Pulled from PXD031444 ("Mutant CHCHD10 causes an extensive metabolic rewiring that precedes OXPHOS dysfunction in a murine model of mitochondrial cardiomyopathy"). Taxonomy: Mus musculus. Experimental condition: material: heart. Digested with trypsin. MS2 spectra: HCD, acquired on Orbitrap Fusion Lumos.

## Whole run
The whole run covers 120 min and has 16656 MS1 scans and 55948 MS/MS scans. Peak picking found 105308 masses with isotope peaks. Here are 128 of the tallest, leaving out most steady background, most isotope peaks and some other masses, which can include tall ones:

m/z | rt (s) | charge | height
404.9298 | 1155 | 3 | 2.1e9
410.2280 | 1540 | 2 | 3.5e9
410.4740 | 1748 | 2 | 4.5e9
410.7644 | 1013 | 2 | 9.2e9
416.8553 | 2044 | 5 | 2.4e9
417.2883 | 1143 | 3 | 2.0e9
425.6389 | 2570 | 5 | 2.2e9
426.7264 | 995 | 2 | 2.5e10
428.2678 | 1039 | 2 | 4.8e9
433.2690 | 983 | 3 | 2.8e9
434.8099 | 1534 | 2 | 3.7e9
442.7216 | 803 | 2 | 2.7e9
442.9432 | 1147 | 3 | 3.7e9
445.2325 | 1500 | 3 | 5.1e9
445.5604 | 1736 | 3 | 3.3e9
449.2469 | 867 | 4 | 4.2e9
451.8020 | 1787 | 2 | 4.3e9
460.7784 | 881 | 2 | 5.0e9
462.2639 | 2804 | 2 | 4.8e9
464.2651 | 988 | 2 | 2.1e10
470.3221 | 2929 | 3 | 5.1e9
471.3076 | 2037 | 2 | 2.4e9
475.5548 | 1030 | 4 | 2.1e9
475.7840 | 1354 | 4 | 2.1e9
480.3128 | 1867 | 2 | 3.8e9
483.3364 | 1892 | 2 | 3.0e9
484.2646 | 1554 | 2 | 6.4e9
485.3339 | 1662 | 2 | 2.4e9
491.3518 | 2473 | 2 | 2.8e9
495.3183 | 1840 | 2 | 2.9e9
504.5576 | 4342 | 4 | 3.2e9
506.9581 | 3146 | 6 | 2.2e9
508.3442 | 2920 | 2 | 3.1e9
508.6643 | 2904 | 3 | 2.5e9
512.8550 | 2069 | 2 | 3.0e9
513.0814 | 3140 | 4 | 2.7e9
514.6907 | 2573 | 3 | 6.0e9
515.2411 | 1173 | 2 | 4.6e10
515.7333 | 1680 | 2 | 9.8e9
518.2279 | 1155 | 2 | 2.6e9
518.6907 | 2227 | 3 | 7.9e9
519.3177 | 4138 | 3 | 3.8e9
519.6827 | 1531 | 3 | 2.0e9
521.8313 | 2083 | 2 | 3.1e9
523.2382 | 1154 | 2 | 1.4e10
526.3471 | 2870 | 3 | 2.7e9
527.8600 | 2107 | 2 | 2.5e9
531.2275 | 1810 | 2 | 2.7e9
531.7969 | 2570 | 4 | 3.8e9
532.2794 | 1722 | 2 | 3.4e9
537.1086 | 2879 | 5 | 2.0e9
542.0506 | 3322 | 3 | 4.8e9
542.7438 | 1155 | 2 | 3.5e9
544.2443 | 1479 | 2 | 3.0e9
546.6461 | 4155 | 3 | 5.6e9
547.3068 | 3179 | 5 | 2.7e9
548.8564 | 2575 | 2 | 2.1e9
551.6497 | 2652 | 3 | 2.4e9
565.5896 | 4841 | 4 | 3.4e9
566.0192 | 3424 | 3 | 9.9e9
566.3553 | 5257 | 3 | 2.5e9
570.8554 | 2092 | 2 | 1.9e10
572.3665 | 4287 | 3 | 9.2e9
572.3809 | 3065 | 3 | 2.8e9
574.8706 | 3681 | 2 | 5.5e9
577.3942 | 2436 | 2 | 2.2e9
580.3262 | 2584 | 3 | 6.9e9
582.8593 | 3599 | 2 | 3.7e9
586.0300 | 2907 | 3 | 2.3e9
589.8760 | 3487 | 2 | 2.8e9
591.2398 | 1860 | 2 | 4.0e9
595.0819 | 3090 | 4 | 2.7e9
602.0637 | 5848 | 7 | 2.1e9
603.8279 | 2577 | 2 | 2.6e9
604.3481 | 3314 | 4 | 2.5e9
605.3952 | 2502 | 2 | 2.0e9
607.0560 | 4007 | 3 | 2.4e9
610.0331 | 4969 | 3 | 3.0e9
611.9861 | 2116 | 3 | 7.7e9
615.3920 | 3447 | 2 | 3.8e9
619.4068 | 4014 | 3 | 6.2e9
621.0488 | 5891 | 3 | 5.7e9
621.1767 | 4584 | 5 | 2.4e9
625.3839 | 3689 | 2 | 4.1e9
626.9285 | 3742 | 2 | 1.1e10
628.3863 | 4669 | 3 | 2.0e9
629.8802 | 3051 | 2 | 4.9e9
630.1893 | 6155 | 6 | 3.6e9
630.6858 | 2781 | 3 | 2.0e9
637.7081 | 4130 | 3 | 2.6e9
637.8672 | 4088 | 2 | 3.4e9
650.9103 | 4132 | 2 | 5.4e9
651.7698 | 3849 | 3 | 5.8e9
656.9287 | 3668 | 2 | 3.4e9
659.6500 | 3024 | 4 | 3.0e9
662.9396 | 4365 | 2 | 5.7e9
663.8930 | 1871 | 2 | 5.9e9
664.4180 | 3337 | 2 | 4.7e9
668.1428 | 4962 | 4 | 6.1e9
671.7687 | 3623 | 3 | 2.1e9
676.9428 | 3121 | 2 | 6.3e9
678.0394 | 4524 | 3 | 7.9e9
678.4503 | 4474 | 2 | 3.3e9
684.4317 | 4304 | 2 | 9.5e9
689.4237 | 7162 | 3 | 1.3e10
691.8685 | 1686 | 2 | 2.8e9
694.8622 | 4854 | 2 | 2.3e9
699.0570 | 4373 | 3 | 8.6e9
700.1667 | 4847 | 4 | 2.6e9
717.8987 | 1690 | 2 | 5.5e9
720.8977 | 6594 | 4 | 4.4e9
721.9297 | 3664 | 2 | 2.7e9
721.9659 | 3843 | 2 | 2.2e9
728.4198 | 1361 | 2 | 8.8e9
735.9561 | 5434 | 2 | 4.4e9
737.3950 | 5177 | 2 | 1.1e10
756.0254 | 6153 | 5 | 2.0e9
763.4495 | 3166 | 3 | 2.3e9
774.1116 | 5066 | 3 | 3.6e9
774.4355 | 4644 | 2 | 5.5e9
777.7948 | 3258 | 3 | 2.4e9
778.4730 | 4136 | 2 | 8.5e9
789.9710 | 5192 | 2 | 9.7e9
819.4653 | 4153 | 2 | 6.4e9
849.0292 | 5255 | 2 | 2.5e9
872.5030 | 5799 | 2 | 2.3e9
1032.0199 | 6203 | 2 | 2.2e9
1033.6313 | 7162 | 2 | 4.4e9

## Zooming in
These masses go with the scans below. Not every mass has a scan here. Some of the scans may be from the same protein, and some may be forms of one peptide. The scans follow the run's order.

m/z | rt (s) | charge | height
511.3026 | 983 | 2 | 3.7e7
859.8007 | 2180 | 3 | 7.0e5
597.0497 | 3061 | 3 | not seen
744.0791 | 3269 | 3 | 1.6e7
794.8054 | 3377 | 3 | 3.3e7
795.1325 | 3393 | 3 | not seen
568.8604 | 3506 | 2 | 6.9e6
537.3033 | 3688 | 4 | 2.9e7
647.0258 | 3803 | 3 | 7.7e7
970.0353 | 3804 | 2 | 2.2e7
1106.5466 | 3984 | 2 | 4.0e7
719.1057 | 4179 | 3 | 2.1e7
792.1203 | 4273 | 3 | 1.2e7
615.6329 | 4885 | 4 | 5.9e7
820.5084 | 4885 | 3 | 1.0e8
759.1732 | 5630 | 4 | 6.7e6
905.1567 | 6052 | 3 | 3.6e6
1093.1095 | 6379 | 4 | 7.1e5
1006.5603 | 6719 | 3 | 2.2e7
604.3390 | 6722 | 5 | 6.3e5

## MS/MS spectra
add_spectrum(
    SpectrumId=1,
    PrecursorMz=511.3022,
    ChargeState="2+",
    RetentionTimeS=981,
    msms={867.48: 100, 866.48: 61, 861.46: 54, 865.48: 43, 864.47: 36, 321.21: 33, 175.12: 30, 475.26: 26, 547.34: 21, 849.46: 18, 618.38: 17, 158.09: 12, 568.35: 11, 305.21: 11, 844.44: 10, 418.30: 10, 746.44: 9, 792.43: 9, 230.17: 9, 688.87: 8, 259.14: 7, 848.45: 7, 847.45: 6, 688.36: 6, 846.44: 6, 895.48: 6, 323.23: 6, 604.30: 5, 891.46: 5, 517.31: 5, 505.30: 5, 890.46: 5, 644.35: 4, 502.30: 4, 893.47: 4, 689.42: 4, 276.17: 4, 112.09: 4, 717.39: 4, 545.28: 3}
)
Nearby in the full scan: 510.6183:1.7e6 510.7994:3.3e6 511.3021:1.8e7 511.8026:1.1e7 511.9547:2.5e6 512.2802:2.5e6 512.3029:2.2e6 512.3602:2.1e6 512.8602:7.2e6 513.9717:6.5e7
ID: (+304.21)-AEIAASR
Assignment confidence: 70%
Protein: Junctophilin-2 (Jph2, Q9ET78) (or a close relative), if the peptide is right
Peak identities: 112.09: imm R-NH3; 158.09: y1-NH3; 175.12: y1; 305.21: tag ion; 502.30: precursor-H2O²⁺; 505.30: b2; 517.31: y5; 618.38: b3; 689.42: b4

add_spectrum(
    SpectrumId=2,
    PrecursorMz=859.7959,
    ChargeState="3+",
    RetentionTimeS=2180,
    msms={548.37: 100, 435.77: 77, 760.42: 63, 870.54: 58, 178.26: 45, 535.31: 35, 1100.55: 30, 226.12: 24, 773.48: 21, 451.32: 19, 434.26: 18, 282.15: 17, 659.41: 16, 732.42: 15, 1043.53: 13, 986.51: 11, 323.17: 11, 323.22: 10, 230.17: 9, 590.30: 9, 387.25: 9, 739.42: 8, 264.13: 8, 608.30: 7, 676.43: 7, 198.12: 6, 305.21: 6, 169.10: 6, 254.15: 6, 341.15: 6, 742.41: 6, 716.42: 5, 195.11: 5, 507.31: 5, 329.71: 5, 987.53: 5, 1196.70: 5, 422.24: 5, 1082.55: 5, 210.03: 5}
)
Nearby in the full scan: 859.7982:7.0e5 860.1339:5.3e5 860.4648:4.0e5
ID: (+304.21)-ETPQPEGGPPSPAGTPPQPK(+304.21)
Assignment confidence: 99%
Protein: Junctophilin-2 (Jph2, Q9ET78)
Peak identities: 169.10: internal PA; 195.11: internal PP; 198.12: internal PQ-CO; 226.12: internal PQ; 264.13: internal PPS-H2O; 282.15: internal PPS; 305.21: tag ion; 323.17: internal PQP; 341.15: internal PEGG; 387.25: y4²⁺; 434.26: b1; 435.77: y5²⁺; 451.32: y1; 507.31: a2; 535.31: b2; 548.37: y2; 659.41: y3-NH3; 676.43: y3; 732.42: a4; 739.42: y12²⁺; 742.41: b4-H2O; 760.42: b4; 773.48: y4; 870.54: y5; 986.51: b6; 1043.53: b7; 1082.55: b8-H2O; 1100.55: b8; 1196.70: y9

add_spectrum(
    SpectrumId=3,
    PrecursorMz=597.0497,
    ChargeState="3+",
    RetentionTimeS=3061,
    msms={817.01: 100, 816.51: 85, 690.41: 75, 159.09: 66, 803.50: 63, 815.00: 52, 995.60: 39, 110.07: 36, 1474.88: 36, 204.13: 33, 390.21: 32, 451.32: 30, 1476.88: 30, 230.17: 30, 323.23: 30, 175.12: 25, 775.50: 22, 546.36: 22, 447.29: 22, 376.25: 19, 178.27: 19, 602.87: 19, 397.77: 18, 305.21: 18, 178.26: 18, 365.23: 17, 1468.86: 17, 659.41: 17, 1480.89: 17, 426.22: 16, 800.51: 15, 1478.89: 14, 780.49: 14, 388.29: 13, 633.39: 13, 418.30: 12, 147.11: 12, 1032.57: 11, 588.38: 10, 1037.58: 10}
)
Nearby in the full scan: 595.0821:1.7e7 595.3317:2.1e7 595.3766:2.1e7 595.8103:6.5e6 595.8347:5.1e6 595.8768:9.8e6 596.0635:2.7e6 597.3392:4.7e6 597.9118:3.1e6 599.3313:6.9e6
ID: (+304.21)-GK(+304.21)PANQLLALR
Assignment confidence: 60%
Protein: Phospholipase A-2-activating protein (Plaa, P27612), if the peptide is right
Peak identities: 175.12: y1; 305.21: tag ion; 397.77: b2²⁺; 602.87: b6²⁺; 659.41: b7²⁺; 995.60: y9

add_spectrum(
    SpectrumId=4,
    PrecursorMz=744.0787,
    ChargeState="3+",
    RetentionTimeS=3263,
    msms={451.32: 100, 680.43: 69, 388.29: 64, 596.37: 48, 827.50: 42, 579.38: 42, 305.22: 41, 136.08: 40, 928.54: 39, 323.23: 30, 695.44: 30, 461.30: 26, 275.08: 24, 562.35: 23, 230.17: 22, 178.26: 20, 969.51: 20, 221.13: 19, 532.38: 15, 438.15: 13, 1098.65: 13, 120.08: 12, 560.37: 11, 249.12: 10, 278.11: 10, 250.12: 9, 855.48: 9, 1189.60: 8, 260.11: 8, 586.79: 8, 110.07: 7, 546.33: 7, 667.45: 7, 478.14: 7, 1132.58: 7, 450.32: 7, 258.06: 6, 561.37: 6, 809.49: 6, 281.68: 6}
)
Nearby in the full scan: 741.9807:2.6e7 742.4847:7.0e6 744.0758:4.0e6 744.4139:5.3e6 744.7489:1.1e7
ID: YK(+304.21)VC(+57.02)NYGLTFTQK(+304.21)
Assignment confidence: 99%
Protein: Non-selective voltage-gated ion channel VDAC3 (Vdac3, Q60931)
Peak identities: 120.08: imm F; 136.08: imm Y; 221.13: internal TF-CO; 249.12: internal TF; 250.12: internal NY-CO; 260.11: internal VC(+57.02); 275.08: internal C(+57.02)N; 278.11: internal NY; 281.68: y2-NH3²⁺; 305.22: tag ion; 438.15: internal C(+57.02)NY; 451.32: y1; 532.38: internal K(+304.21)V; 561.37: y2-H2O; 562.35: y2-NH3; 579.38: y2; 586.79: b7-NH3²⁺; 596.37: b2; 667.45: a3; 680.43: y3; 695.44: b3; 809.49: y4-H2O; 827.50: y4; 855.48: b4; 928.54: y5; 969.51: b5; 1098.65: y7; 1132.58: b6; 1189.60: b7

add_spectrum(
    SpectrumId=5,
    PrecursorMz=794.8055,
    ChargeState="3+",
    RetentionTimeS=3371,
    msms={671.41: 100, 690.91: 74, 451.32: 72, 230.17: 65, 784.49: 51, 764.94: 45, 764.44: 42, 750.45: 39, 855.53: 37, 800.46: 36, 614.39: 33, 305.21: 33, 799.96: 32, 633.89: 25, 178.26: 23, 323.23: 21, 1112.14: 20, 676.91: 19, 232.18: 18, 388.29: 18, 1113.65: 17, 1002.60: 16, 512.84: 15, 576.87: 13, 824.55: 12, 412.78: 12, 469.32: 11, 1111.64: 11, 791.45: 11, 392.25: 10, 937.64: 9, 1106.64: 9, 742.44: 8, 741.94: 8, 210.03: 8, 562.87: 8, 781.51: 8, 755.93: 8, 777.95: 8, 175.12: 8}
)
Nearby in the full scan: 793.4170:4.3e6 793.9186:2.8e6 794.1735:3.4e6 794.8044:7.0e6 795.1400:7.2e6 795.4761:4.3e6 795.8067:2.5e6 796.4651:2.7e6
ID: (+304.21)-SK(+304.21)LSQNNFALGYK(+304.21)
Assignment confidence: 99%
Protein: Non-selective voltage-gated ion channel VDAC3 (Vdac3, Q60931)
Peak identities: 305.21: tag ion; 392.25: b1; 412.78: b2²⁺; 451.32: y1; 469.32: b3²⁺; 512.84: b4²⁺; 576.87: b5²⁺; 614.39: y2; 633.89: b6²⁺; 671.41: y3; 690.91: b7²⁺; 755.93: b8-NH3²⁺; 764.44: b8²⁺; 764.94: b8²⁺ 13C; 784.49: y4; 791.45: b9-NH3²⁺; 799.96: b9²⁺; 800.46: b9²⁺ 13C; 824.55: b2; 855.53: y5; 937.64: b3; 1002.60: y6

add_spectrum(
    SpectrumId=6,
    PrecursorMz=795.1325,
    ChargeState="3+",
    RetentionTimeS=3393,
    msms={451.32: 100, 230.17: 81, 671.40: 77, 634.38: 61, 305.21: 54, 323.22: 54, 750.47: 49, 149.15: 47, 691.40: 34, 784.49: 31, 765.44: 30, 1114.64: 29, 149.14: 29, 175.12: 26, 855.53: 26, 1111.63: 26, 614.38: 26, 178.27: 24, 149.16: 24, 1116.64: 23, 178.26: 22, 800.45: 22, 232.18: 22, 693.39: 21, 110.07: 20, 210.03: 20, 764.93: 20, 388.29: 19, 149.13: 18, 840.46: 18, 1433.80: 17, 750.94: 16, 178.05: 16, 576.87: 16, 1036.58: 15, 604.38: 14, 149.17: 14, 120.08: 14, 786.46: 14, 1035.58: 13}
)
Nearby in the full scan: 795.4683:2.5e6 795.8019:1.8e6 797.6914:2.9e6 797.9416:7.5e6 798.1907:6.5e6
Relative to scan 5, the neutral mass is about 0.98 Da heavier. Shared peaks include that scan's b5²⁺, y1, y2, y3, y4 and y5. Shifted by that mass, divided by the ion's charge: that scan's b6²⁺ to 634.38, b7²⁺ to 691.40, b8²⁺ to 764.93, b9²⁺ to 800.45.
ID: (+304.21)-SK(+304.21)LSQN(+0.98)NFALGYK(+304.21)
Assignment confidence: 95%
Protein: Non-selective voltage-gated ion channel VDAC3 (Vdac3, Q60931)
Peak identities: 120.08: imm F; 305.21: tag ion; 451.32: y1; 576.87: b5²⁺; 614.38: y2; 634.38: b6²⁺; 671.40: y3; 691.40: b7²⁺; 764.93: b8²⁺; 765.44: b8²⁺ 13C; 784.49: y4; 800.45: b9²⁺; 855.53: y5; 1116.64: y7

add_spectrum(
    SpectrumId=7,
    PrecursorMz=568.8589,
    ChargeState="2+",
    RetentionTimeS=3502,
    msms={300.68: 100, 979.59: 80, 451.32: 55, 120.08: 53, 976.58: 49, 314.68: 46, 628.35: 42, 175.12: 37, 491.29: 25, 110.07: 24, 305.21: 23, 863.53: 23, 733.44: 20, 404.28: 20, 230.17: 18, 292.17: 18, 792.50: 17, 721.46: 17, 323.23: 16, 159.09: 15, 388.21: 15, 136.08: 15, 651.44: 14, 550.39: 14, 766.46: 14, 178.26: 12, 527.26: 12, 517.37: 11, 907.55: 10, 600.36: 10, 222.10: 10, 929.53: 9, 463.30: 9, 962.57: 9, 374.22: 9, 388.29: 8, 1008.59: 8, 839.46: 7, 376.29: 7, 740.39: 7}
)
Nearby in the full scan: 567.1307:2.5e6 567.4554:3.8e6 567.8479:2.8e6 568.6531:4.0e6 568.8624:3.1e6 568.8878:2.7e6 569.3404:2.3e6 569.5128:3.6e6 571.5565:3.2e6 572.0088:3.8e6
ID: (+304.21)-VLFGAAVR
Assignment confidence: 99%
Protein: Pre-rRNA-processing protein TSR2 homolog (Tsr2, Q8C8T8)
Peak identities: 120.08: imm F; 175.12: y1; 305.21: tag ion; 376.29: a1; 404.28: b1; 517.37: b2; 721.46: b4; 733.44: y7; 792.50: b5; 863.53: b6

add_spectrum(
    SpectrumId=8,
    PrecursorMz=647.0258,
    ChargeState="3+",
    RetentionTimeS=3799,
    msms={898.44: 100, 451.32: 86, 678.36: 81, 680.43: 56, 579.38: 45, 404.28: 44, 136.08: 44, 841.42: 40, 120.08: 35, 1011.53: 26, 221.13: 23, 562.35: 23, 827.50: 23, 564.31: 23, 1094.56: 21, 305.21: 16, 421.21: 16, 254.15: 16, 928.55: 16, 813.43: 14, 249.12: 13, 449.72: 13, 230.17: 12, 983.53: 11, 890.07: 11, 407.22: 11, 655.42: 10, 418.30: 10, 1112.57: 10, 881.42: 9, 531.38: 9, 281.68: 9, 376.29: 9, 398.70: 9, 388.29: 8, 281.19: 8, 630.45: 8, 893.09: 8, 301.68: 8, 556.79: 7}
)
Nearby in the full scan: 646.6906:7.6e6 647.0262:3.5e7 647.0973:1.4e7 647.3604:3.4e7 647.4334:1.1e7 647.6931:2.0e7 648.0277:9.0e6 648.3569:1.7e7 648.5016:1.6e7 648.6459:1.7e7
Against scan 4, this peptide measures about 291.16 Da lighter. The peaks in common include that scan's y1, y2, y3, y4 and y5. Moved by the same mass: that scan's b3 to 404.28 (b1 here), b4 to 564.31 (b2 here), b5 to 678.36 (b3 here), b6 to 841.42 (b4 here), b7 to 898.44 (b5 here).
ID: (+304.21)-VC(+57.02)NYGLTFTQK(+304.21)
Assignment confidence: 99%
Protein: Non-selective voltage-gated ion channel VDAC3 (Vdac3, Q60931)
Peak identities: 120.08: imm F; 136.08: imm Y; 221.13: internal TF-CO; 249.12: internal TF; 281.68: y2-NH3²⁺; 305.21: tag ion; 376.29: a1; 404.28: b1; 451.32: y1; 562.35: y2-NH3; 564.31: b2; 579.38: y2; 678.36: b3; 680.43: y3; 813.43: a4; 827.50: y4; 841.42: b4; 881.42: b5-NH3; 898.44: b5; 928.55: y5; 983.53: a6; 1011.53: b6; 1094.56: b7-H2O; 1112.57: b7

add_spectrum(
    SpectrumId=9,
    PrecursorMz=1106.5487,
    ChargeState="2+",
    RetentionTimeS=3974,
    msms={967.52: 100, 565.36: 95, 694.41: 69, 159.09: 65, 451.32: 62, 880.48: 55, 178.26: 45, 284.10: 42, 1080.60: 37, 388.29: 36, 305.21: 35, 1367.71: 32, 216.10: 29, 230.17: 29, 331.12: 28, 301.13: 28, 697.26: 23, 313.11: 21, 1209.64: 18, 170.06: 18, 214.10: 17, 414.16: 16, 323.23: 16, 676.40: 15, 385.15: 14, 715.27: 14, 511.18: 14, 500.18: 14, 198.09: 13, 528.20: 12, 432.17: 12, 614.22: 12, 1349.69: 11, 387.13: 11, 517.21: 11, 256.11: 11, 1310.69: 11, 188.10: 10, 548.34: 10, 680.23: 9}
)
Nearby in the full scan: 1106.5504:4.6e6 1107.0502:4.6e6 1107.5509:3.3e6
ID: WNTDNTLGTEISWENK(+304.21)
Assignment confidence: 99%
Protein: Non-selective voltage-gated ion channel VDAC3 (Vdac3, Q60931)
Peak identities: 159.09: imm W; 188.10: internal NT-CO; 198.09: internal NT-H2O; 216.10: internal NT; 284.10: b2-NH3; 301.13: b2; 305.21: tag ion; 313.11: internal NTD-H2O; 331.12: internal NTD; 385.15: b3-NH3; 432.17: internal TDNT; 451.32: y1; 500.18: b4-NH3; 517.21: b4; 548.34: y2-NH3; 565.36: y2; 614.22: b5-NH3; 676.40: y3-H2O; 694.41: y3; 715.27: b6-NH3; 880.48: y4; 967.52: y5; 1080.60: y6; 1209.64: y7; 1310.69: y8; 1349.69: y9-H2O; 1367.71: y9

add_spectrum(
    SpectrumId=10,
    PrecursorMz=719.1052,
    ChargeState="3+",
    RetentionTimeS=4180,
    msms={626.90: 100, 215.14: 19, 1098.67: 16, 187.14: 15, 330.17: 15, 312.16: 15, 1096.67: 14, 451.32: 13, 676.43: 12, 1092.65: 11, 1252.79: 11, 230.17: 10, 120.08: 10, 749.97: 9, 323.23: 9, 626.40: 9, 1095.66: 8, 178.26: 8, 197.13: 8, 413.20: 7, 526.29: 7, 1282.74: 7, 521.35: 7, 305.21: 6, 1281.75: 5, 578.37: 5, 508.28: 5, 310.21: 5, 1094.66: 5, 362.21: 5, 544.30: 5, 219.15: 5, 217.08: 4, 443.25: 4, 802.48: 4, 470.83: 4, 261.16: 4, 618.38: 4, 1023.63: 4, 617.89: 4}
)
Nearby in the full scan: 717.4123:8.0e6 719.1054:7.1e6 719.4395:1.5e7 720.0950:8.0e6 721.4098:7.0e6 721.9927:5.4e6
ID: LTLDTIFVPNTGK(+304.21)K(+304.21)
Assignment confidence: 99%
Protein: Non-selective voltage-gated ion channel VDAC3 (Vdac3, Q60931)
Peak identities: 120.08: imm F; 187.14: a2; 197.13: b2-H2O; 215.14: b2; 217.08: internal DT; 261.16: internal IF; 305.21: tag ion; 310.21: b3-H2O; 312.16: internal TLD-H2O; 330.17: internal TLD; 362.21: internal TIF; 443.25: b4; 451.32: y1; 470.83: y3²⁺; 521.35: y4²⁺; 526.29: b5-H2O; 544.30: b5; 578.37: y5²⁺; 617.89: y6-H2O²⁺; 618.38: y6-NH3²⁺; 626.90: y6²⁺; 676.43: y7²⁺; 749.97: y8²⁺; 802.48: internal PNTGK(+304.21); 1252.79: y6

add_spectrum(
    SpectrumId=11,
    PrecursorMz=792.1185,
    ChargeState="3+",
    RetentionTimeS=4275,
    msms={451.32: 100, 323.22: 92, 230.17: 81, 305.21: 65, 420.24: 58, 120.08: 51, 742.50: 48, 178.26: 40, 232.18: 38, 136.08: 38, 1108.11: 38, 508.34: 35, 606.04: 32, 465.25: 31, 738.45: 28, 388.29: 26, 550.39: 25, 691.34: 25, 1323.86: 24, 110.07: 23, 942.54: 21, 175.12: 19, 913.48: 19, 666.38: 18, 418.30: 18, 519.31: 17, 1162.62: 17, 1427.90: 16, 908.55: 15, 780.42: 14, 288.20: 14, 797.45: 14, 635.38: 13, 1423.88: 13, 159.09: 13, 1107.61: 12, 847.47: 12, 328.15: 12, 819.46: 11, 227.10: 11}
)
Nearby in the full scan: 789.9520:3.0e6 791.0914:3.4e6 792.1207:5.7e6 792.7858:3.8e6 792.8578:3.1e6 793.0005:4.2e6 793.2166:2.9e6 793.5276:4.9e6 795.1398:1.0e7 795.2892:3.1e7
ID: (+304.21)-DVFNK(+304.21)GYGFGMVK(+304.21)
Assignment confidence: 99%
Protein: Non-selective voltage-gated ion channel VDAC3 (Vdac3, Q60931)
Peak identities: 120.08: imm F; 136.08: imm Y; 305.21: tag ion; 420.24: b1; 451.32: y1; 519.31: b2; 550.39: y2; 635.38: b6²⁺; 666.38: b3; 738.45: y4; 780.42: b4; 847.47: b10²⁺; 942.54: y6; 1162.62: y8

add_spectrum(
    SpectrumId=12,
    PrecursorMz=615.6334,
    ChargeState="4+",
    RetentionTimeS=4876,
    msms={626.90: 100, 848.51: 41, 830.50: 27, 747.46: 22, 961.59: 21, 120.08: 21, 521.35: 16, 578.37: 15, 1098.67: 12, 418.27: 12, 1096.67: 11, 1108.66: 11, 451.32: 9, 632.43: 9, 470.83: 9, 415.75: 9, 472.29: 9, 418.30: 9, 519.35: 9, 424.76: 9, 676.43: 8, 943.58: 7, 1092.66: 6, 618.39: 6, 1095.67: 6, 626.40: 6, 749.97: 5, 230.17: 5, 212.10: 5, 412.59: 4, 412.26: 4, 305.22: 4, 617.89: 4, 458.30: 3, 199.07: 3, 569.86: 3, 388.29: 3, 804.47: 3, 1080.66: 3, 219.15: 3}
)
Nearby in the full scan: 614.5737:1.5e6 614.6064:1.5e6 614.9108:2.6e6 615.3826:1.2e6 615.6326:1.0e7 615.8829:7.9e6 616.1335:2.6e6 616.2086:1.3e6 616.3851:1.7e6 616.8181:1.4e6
Against scan 10, this peptide measures about 304.21 Da heavier. Shared peaks include that scan's y1, y3²⁺, y4²⁺, y5²⁺, y6²⁺, y7²⁺ and y8²⁺. Moved by the same mass: that scan's b2 to 519.35, b4 to 747.46, b5 to 848.51.
ID: (+304.21)-LTLDTIFVPNTGK(+304.21)K(+304.21)
Assignment confidence: 99%
Protein: Non-selective voltage-gated ion channel VDAC3 (Vdac3, Q60931)
Peak identities: 120.08: imm F; 212.10: internal PN; 305.22: tag ion; 418.27: y6³⁺; 418.30: b1; 451.32: y1; 470.83: y3²⁺; 519.35: b2; 521.35: y4²⁺; 569.86: y5-NH3²⁺; 578.37: y5²⁺; 617.89: y6-H2O²⁺; 618.39: y6-NH3²⁺; 626.90: y6²⁺; 632.43: b3; 676.43: y7²⁺; 747.46: b4; 749.97: y8²⁺; 830.50: b5-H2O; 848.51: b5; 943.58: b6-H2O; 961.59: b6; 1080.66: a7; 1108.66: b7

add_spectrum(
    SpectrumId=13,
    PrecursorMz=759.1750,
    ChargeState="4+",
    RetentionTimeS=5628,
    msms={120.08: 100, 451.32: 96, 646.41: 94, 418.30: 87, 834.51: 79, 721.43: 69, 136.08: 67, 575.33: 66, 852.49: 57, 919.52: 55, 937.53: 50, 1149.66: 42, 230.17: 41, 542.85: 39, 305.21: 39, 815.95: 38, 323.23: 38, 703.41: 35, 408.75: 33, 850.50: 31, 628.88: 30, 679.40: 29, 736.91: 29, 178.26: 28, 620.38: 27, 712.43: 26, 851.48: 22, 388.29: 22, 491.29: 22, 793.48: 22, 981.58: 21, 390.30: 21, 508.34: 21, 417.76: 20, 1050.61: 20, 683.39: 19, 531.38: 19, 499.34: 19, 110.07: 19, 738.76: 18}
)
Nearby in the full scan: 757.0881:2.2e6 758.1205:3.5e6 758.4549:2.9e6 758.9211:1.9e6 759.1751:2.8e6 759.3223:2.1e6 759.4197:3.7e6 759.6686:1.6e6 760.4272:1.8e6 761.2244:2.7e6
ID: (+304.21)-LLDFGSLSNLQVTQPTVGM(+15.99)NFK(+304.21)
Assignment confidence: 90%
Protein: Small ribosomal subunit protein eS17 (Rps17, P63276)
Peak identities: 120.08: imm F; 305.21: tag ion; 390.30: a1; 418.30: b1; 451.32: y1; 531.38: b2; 646.41: b3; 712.43: y3; 793.48: b4; 850.50: b5; 852.49: y5-CH4SO; 919.52: b6-H2O; 937.53: b6; 1050.61: b7; 1149.66: y8-CH4SO
Another precursor seems to contribute: (+304.21)-LMATLFSTYASADTGDSGK(+304.21)GK(+304.21) (4+), giving 508.34: y2; 620.38: b3; 721.43: b4; 834.51: b5; 981.58: b6

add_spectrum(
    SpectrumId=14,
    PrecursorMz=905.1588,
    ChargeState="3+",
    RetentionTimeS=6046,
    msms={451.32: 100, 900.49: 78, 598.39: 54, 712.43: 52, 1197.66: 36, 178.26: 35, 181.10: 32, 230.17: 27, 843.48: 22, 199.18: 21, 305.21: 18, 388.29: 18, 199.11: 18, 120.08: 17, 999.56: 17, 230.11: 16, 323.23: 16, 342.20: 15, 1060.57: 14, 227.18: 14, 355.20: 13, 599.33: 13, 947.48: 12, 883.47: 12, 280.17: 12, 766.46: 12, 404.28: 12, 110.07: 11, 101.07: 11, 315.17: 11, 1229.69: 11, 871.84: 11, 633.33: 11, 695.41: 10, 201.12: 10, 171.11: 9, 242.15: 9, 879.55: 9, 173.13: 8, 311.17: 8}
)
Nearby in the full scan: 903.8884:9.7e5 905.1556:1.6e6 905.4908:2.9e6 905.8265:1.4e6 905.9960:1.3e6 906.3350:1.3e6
ID: LLDFGSLSNLQVTQPTVGMNFK(+304.21)
Assignment confidence: 99%
Protein: Small ribosomal subunit protein eS17 (Rps17, P63276)
Peak identities: 101.07: imm Q; 120.08: imm F; 171.11: internal PT-CO; 173.13: internal SL-CO; 181.10: internal PT-H2O; 199.11: internal PT; 199.18: a2; 201.12: internal SL; 227.18: b2; 230.11: internal TQ; 242.15: internal LQ; 305.21: tag ion; 315.17: internal LSN; 342.20: b3; 355.20: internal PTVG; 451.32: y1; 598.39: y2; 599.33: y8²⁺; 633.33: b6; 695.41: y3-NH3; 712.43: y3; 843.48: y4; 883.47: y5-NH3; 900.49: y5; 947.48: b9; 999.56: y6; 1060.57: b10; 1197.66: y8

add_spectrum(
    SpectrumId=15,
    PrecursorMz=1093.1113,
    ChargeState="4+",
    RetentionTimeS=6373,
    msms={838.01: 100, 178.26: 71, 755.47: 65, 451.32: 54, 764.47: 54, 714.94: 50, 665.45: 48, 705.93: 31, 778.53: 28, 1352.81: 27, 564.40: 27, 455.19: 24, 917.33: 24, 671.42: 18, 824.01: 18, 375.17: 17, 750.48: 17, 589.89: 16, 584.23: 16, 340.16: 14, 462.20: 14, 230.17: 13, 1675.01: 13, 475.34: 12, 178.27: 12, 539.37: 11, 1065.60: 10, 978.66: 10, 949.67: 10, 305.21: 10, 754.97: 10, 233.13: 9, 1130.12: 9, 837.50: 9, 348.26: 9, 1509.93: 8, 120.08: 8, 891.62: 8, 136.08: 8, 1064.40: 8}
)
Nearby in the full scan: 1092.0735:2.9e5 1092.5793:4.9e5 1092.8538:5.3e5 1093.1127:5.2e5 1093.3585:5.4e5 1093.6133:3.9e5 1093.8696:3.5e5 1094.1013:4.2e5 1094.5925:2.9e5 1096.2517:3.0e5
ID: (+304.21)-K(+304.21)LVQTYSVFPNQDEMSDVVVQPYNSLLTLK(+304.21) selected as M+1
Assignment confidence: 60%
Other contenders: (+304.21)-K(+304.21)LVQTYSVFPN(+0.98)QDEMSDVVVQPYNSLLTLK(+304.21) [20%]; (+304.21)-K(+304.21)LVQTYSVFPNQ(+0.98)DEMSDVVVQPYNSLLTLK(+304.21) [5%]
Protein: Tubulin gamma-1 chain (Tubg1, P83887) (or a close relative)
Peak identities (best match): 120.08: imm F; 136.08: imm Y; 305.21: tag ion; 340.16: internal PNQ; 375.17: internal PYN; 451.32: y1; 455.19: internal PNQD; 462.20: internal PYNS; 475.34: b3²⁺; 539.37: b4²⁺; 564.40: y2; 584.23: internal PNQDE; 589.89: b5²⁺; 665.45: y3; 671.42: b6²⁺; 705.93: b7-H2O²⁺; 714.94: b7²⁺; 755.47: b8-H2O²⁺; 764.47: b8²⁺; 778.53: y4; 838.01: b9²⁺; 891.62: y5; 949.67: b3; 978.66: y6; 1352.81: y9; 1509.93: b8-H2O; 1675.01: b9

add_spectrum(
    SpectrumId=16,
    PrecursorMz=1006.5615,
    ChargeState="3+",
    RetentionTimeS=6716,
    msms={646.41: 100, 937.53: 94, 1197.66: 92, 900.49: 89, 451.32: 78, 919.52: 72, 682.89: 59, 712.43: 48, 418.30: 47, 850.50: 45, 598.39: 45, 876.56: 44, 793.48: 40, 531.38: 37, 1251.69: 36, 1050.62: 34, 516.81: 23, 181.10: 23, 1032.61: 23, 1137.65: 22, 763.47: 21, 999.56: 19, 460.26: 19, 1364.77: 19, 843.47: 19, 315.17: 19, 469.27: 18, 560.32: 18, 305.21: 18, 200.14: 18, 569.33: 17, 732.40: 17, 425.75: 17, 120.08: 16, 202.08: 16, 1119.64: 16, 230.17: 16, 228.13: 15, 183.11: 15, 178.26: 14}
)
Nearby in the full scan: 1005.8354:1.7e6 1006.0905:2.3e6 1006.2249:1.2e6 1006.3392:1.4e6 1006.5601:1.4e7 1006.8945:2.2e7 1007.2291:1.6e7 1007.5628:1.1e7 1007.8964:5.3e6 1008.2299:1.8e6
Relative to scan 14, this peptide measures about 304.21 Da heavier. Shared peaks include that scan's y1, y2, y3, y4, y5, y6 and y8. Shifted by that mass: scan 14's b2 to 531.38, b3 to 646.41, b6 to 937.53, b9 to 1251.69, b10 to 1364.77.
ID: (+304.21)-LLDFGSLSNLQVTQPTVGMNFK(+304.21)
Assignment confidence: 99%
Protein: Small ribosomal subunit protein eS17 (Rps17, P63276)
Peak identities: 120.08: imm F; 200.14: internal NL-CO; 202.08: internal SN; 228.13: internal NL; 305.21: tag ion; 315.17: internal LSN; 418.30: b1; 451.32: y1; 531.38: b2; 598.39: y2; 646.41: b3; 712.43: y3; 793.48: b4; 843.47: y4; 850.50: b5; 900.49: y5; 919.52: b6-H2O; 937.53: b6; 999.56: y6; 1032.61: b7-H2O; 1050.62: b7; 1119.64: b8-H2O; 1137.65: b8; 1197.66: y8; 1251.69: b9; 1364.77: b10

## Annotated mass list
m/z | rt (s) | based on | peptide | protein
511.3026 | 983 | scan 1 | (+304.21)-AEIAASR (uncertain) | Jph2 (or a close relative), if the peptide is right
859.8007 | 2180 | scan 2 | (+304.21)-ETPQPEGGPPSPAGTPPQPK(+304.21) | Jph2
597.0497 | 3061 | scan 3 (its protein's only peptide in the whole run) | (+304.21)-GK(+304.21)PANQLLALR (uncertain) | Plaa, if the peptide is right (rests on one peptide)
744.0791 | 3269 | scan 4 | YK(+304.21)VC(+57.02)NYGLTFTQK(+304.21) | Vdac3
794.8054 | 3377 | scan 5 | (+304.21)-SK(+304.21)LSQNNFALGYK(+304.21) | Vdac3
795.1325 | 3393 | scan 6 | (+304.21)-SK(+304.21)LSQN(+0.98)NFALGYK(+304.21) | Vdac3
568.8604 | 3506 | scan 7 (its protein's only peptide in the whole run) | (+304.21)-VLFGAAVR | Tsr2 (rests on one peptide)
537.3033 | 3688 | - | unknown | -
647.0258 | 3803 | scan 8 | (+304.21)-VC(+57.02)NYGLTFTQK(+304.21) | Vdac3
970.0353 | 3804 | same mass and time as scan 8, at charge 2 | (+304.21)-VC(+57.02)NYGLTFTQK(+304.21) | Vdac3
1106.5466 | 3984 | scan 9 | WNTDNTLGTEISWENK(+304.21) | Vdac3
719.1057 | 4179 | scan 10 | LTLDTIFVPNTGK(+304.21)K(+304.21) | Vdac3
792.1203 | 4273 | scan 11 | (+304.21)-DVFNK(+304.21)GYGFGMVK(+304.21) | Vdac3
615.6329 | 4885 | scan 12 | (+304.21)-LTLDTIFVPNTGK(+304.21)K(+304.21) | Vdac3
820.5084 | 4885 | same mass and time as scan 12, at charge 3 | (+304.21)-LTLDTIFVPNTGK(+304.21)K(+304.21) | Vdac3
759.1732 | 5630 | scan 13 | (+304.21)-LLDFGSLSNLQVTQPTVGM(+15.99)NFK(+304.21) | Rps17
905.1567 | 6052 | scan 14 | LLDFGSLSNLQVTQPTVGMNFK(+304.21) | Rps17
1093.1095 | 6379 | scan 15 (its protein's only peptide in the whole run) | (+304.21)-K(+304.21)LVQTYSVFPNQDEMSDVVVQPYNSLLTLK(+304.21) selected as M+1 (uncertain) | Tubg1 (or a close relative) (rests on one peptide)
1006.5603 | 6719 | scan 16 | (+304.21)-LLDFGSLSNLQVTQPTVGMNFK(+304.21) | Rps17
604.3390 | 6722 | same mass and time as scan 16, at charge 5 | (+304.21)-LLDFGSLSNLQVTQPTVGMNFK(+304.21) | Rps17

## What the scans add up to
- Scans 4, 5, 6, 8, 9, 10, 11 and 12: 6 peptides of Non-selective voltage-gated ion channel VDAC3 (Vdac3, Q60931). These scans cover residues 16-28, 62-90, 97-110 and 162-174 of its 283 residues.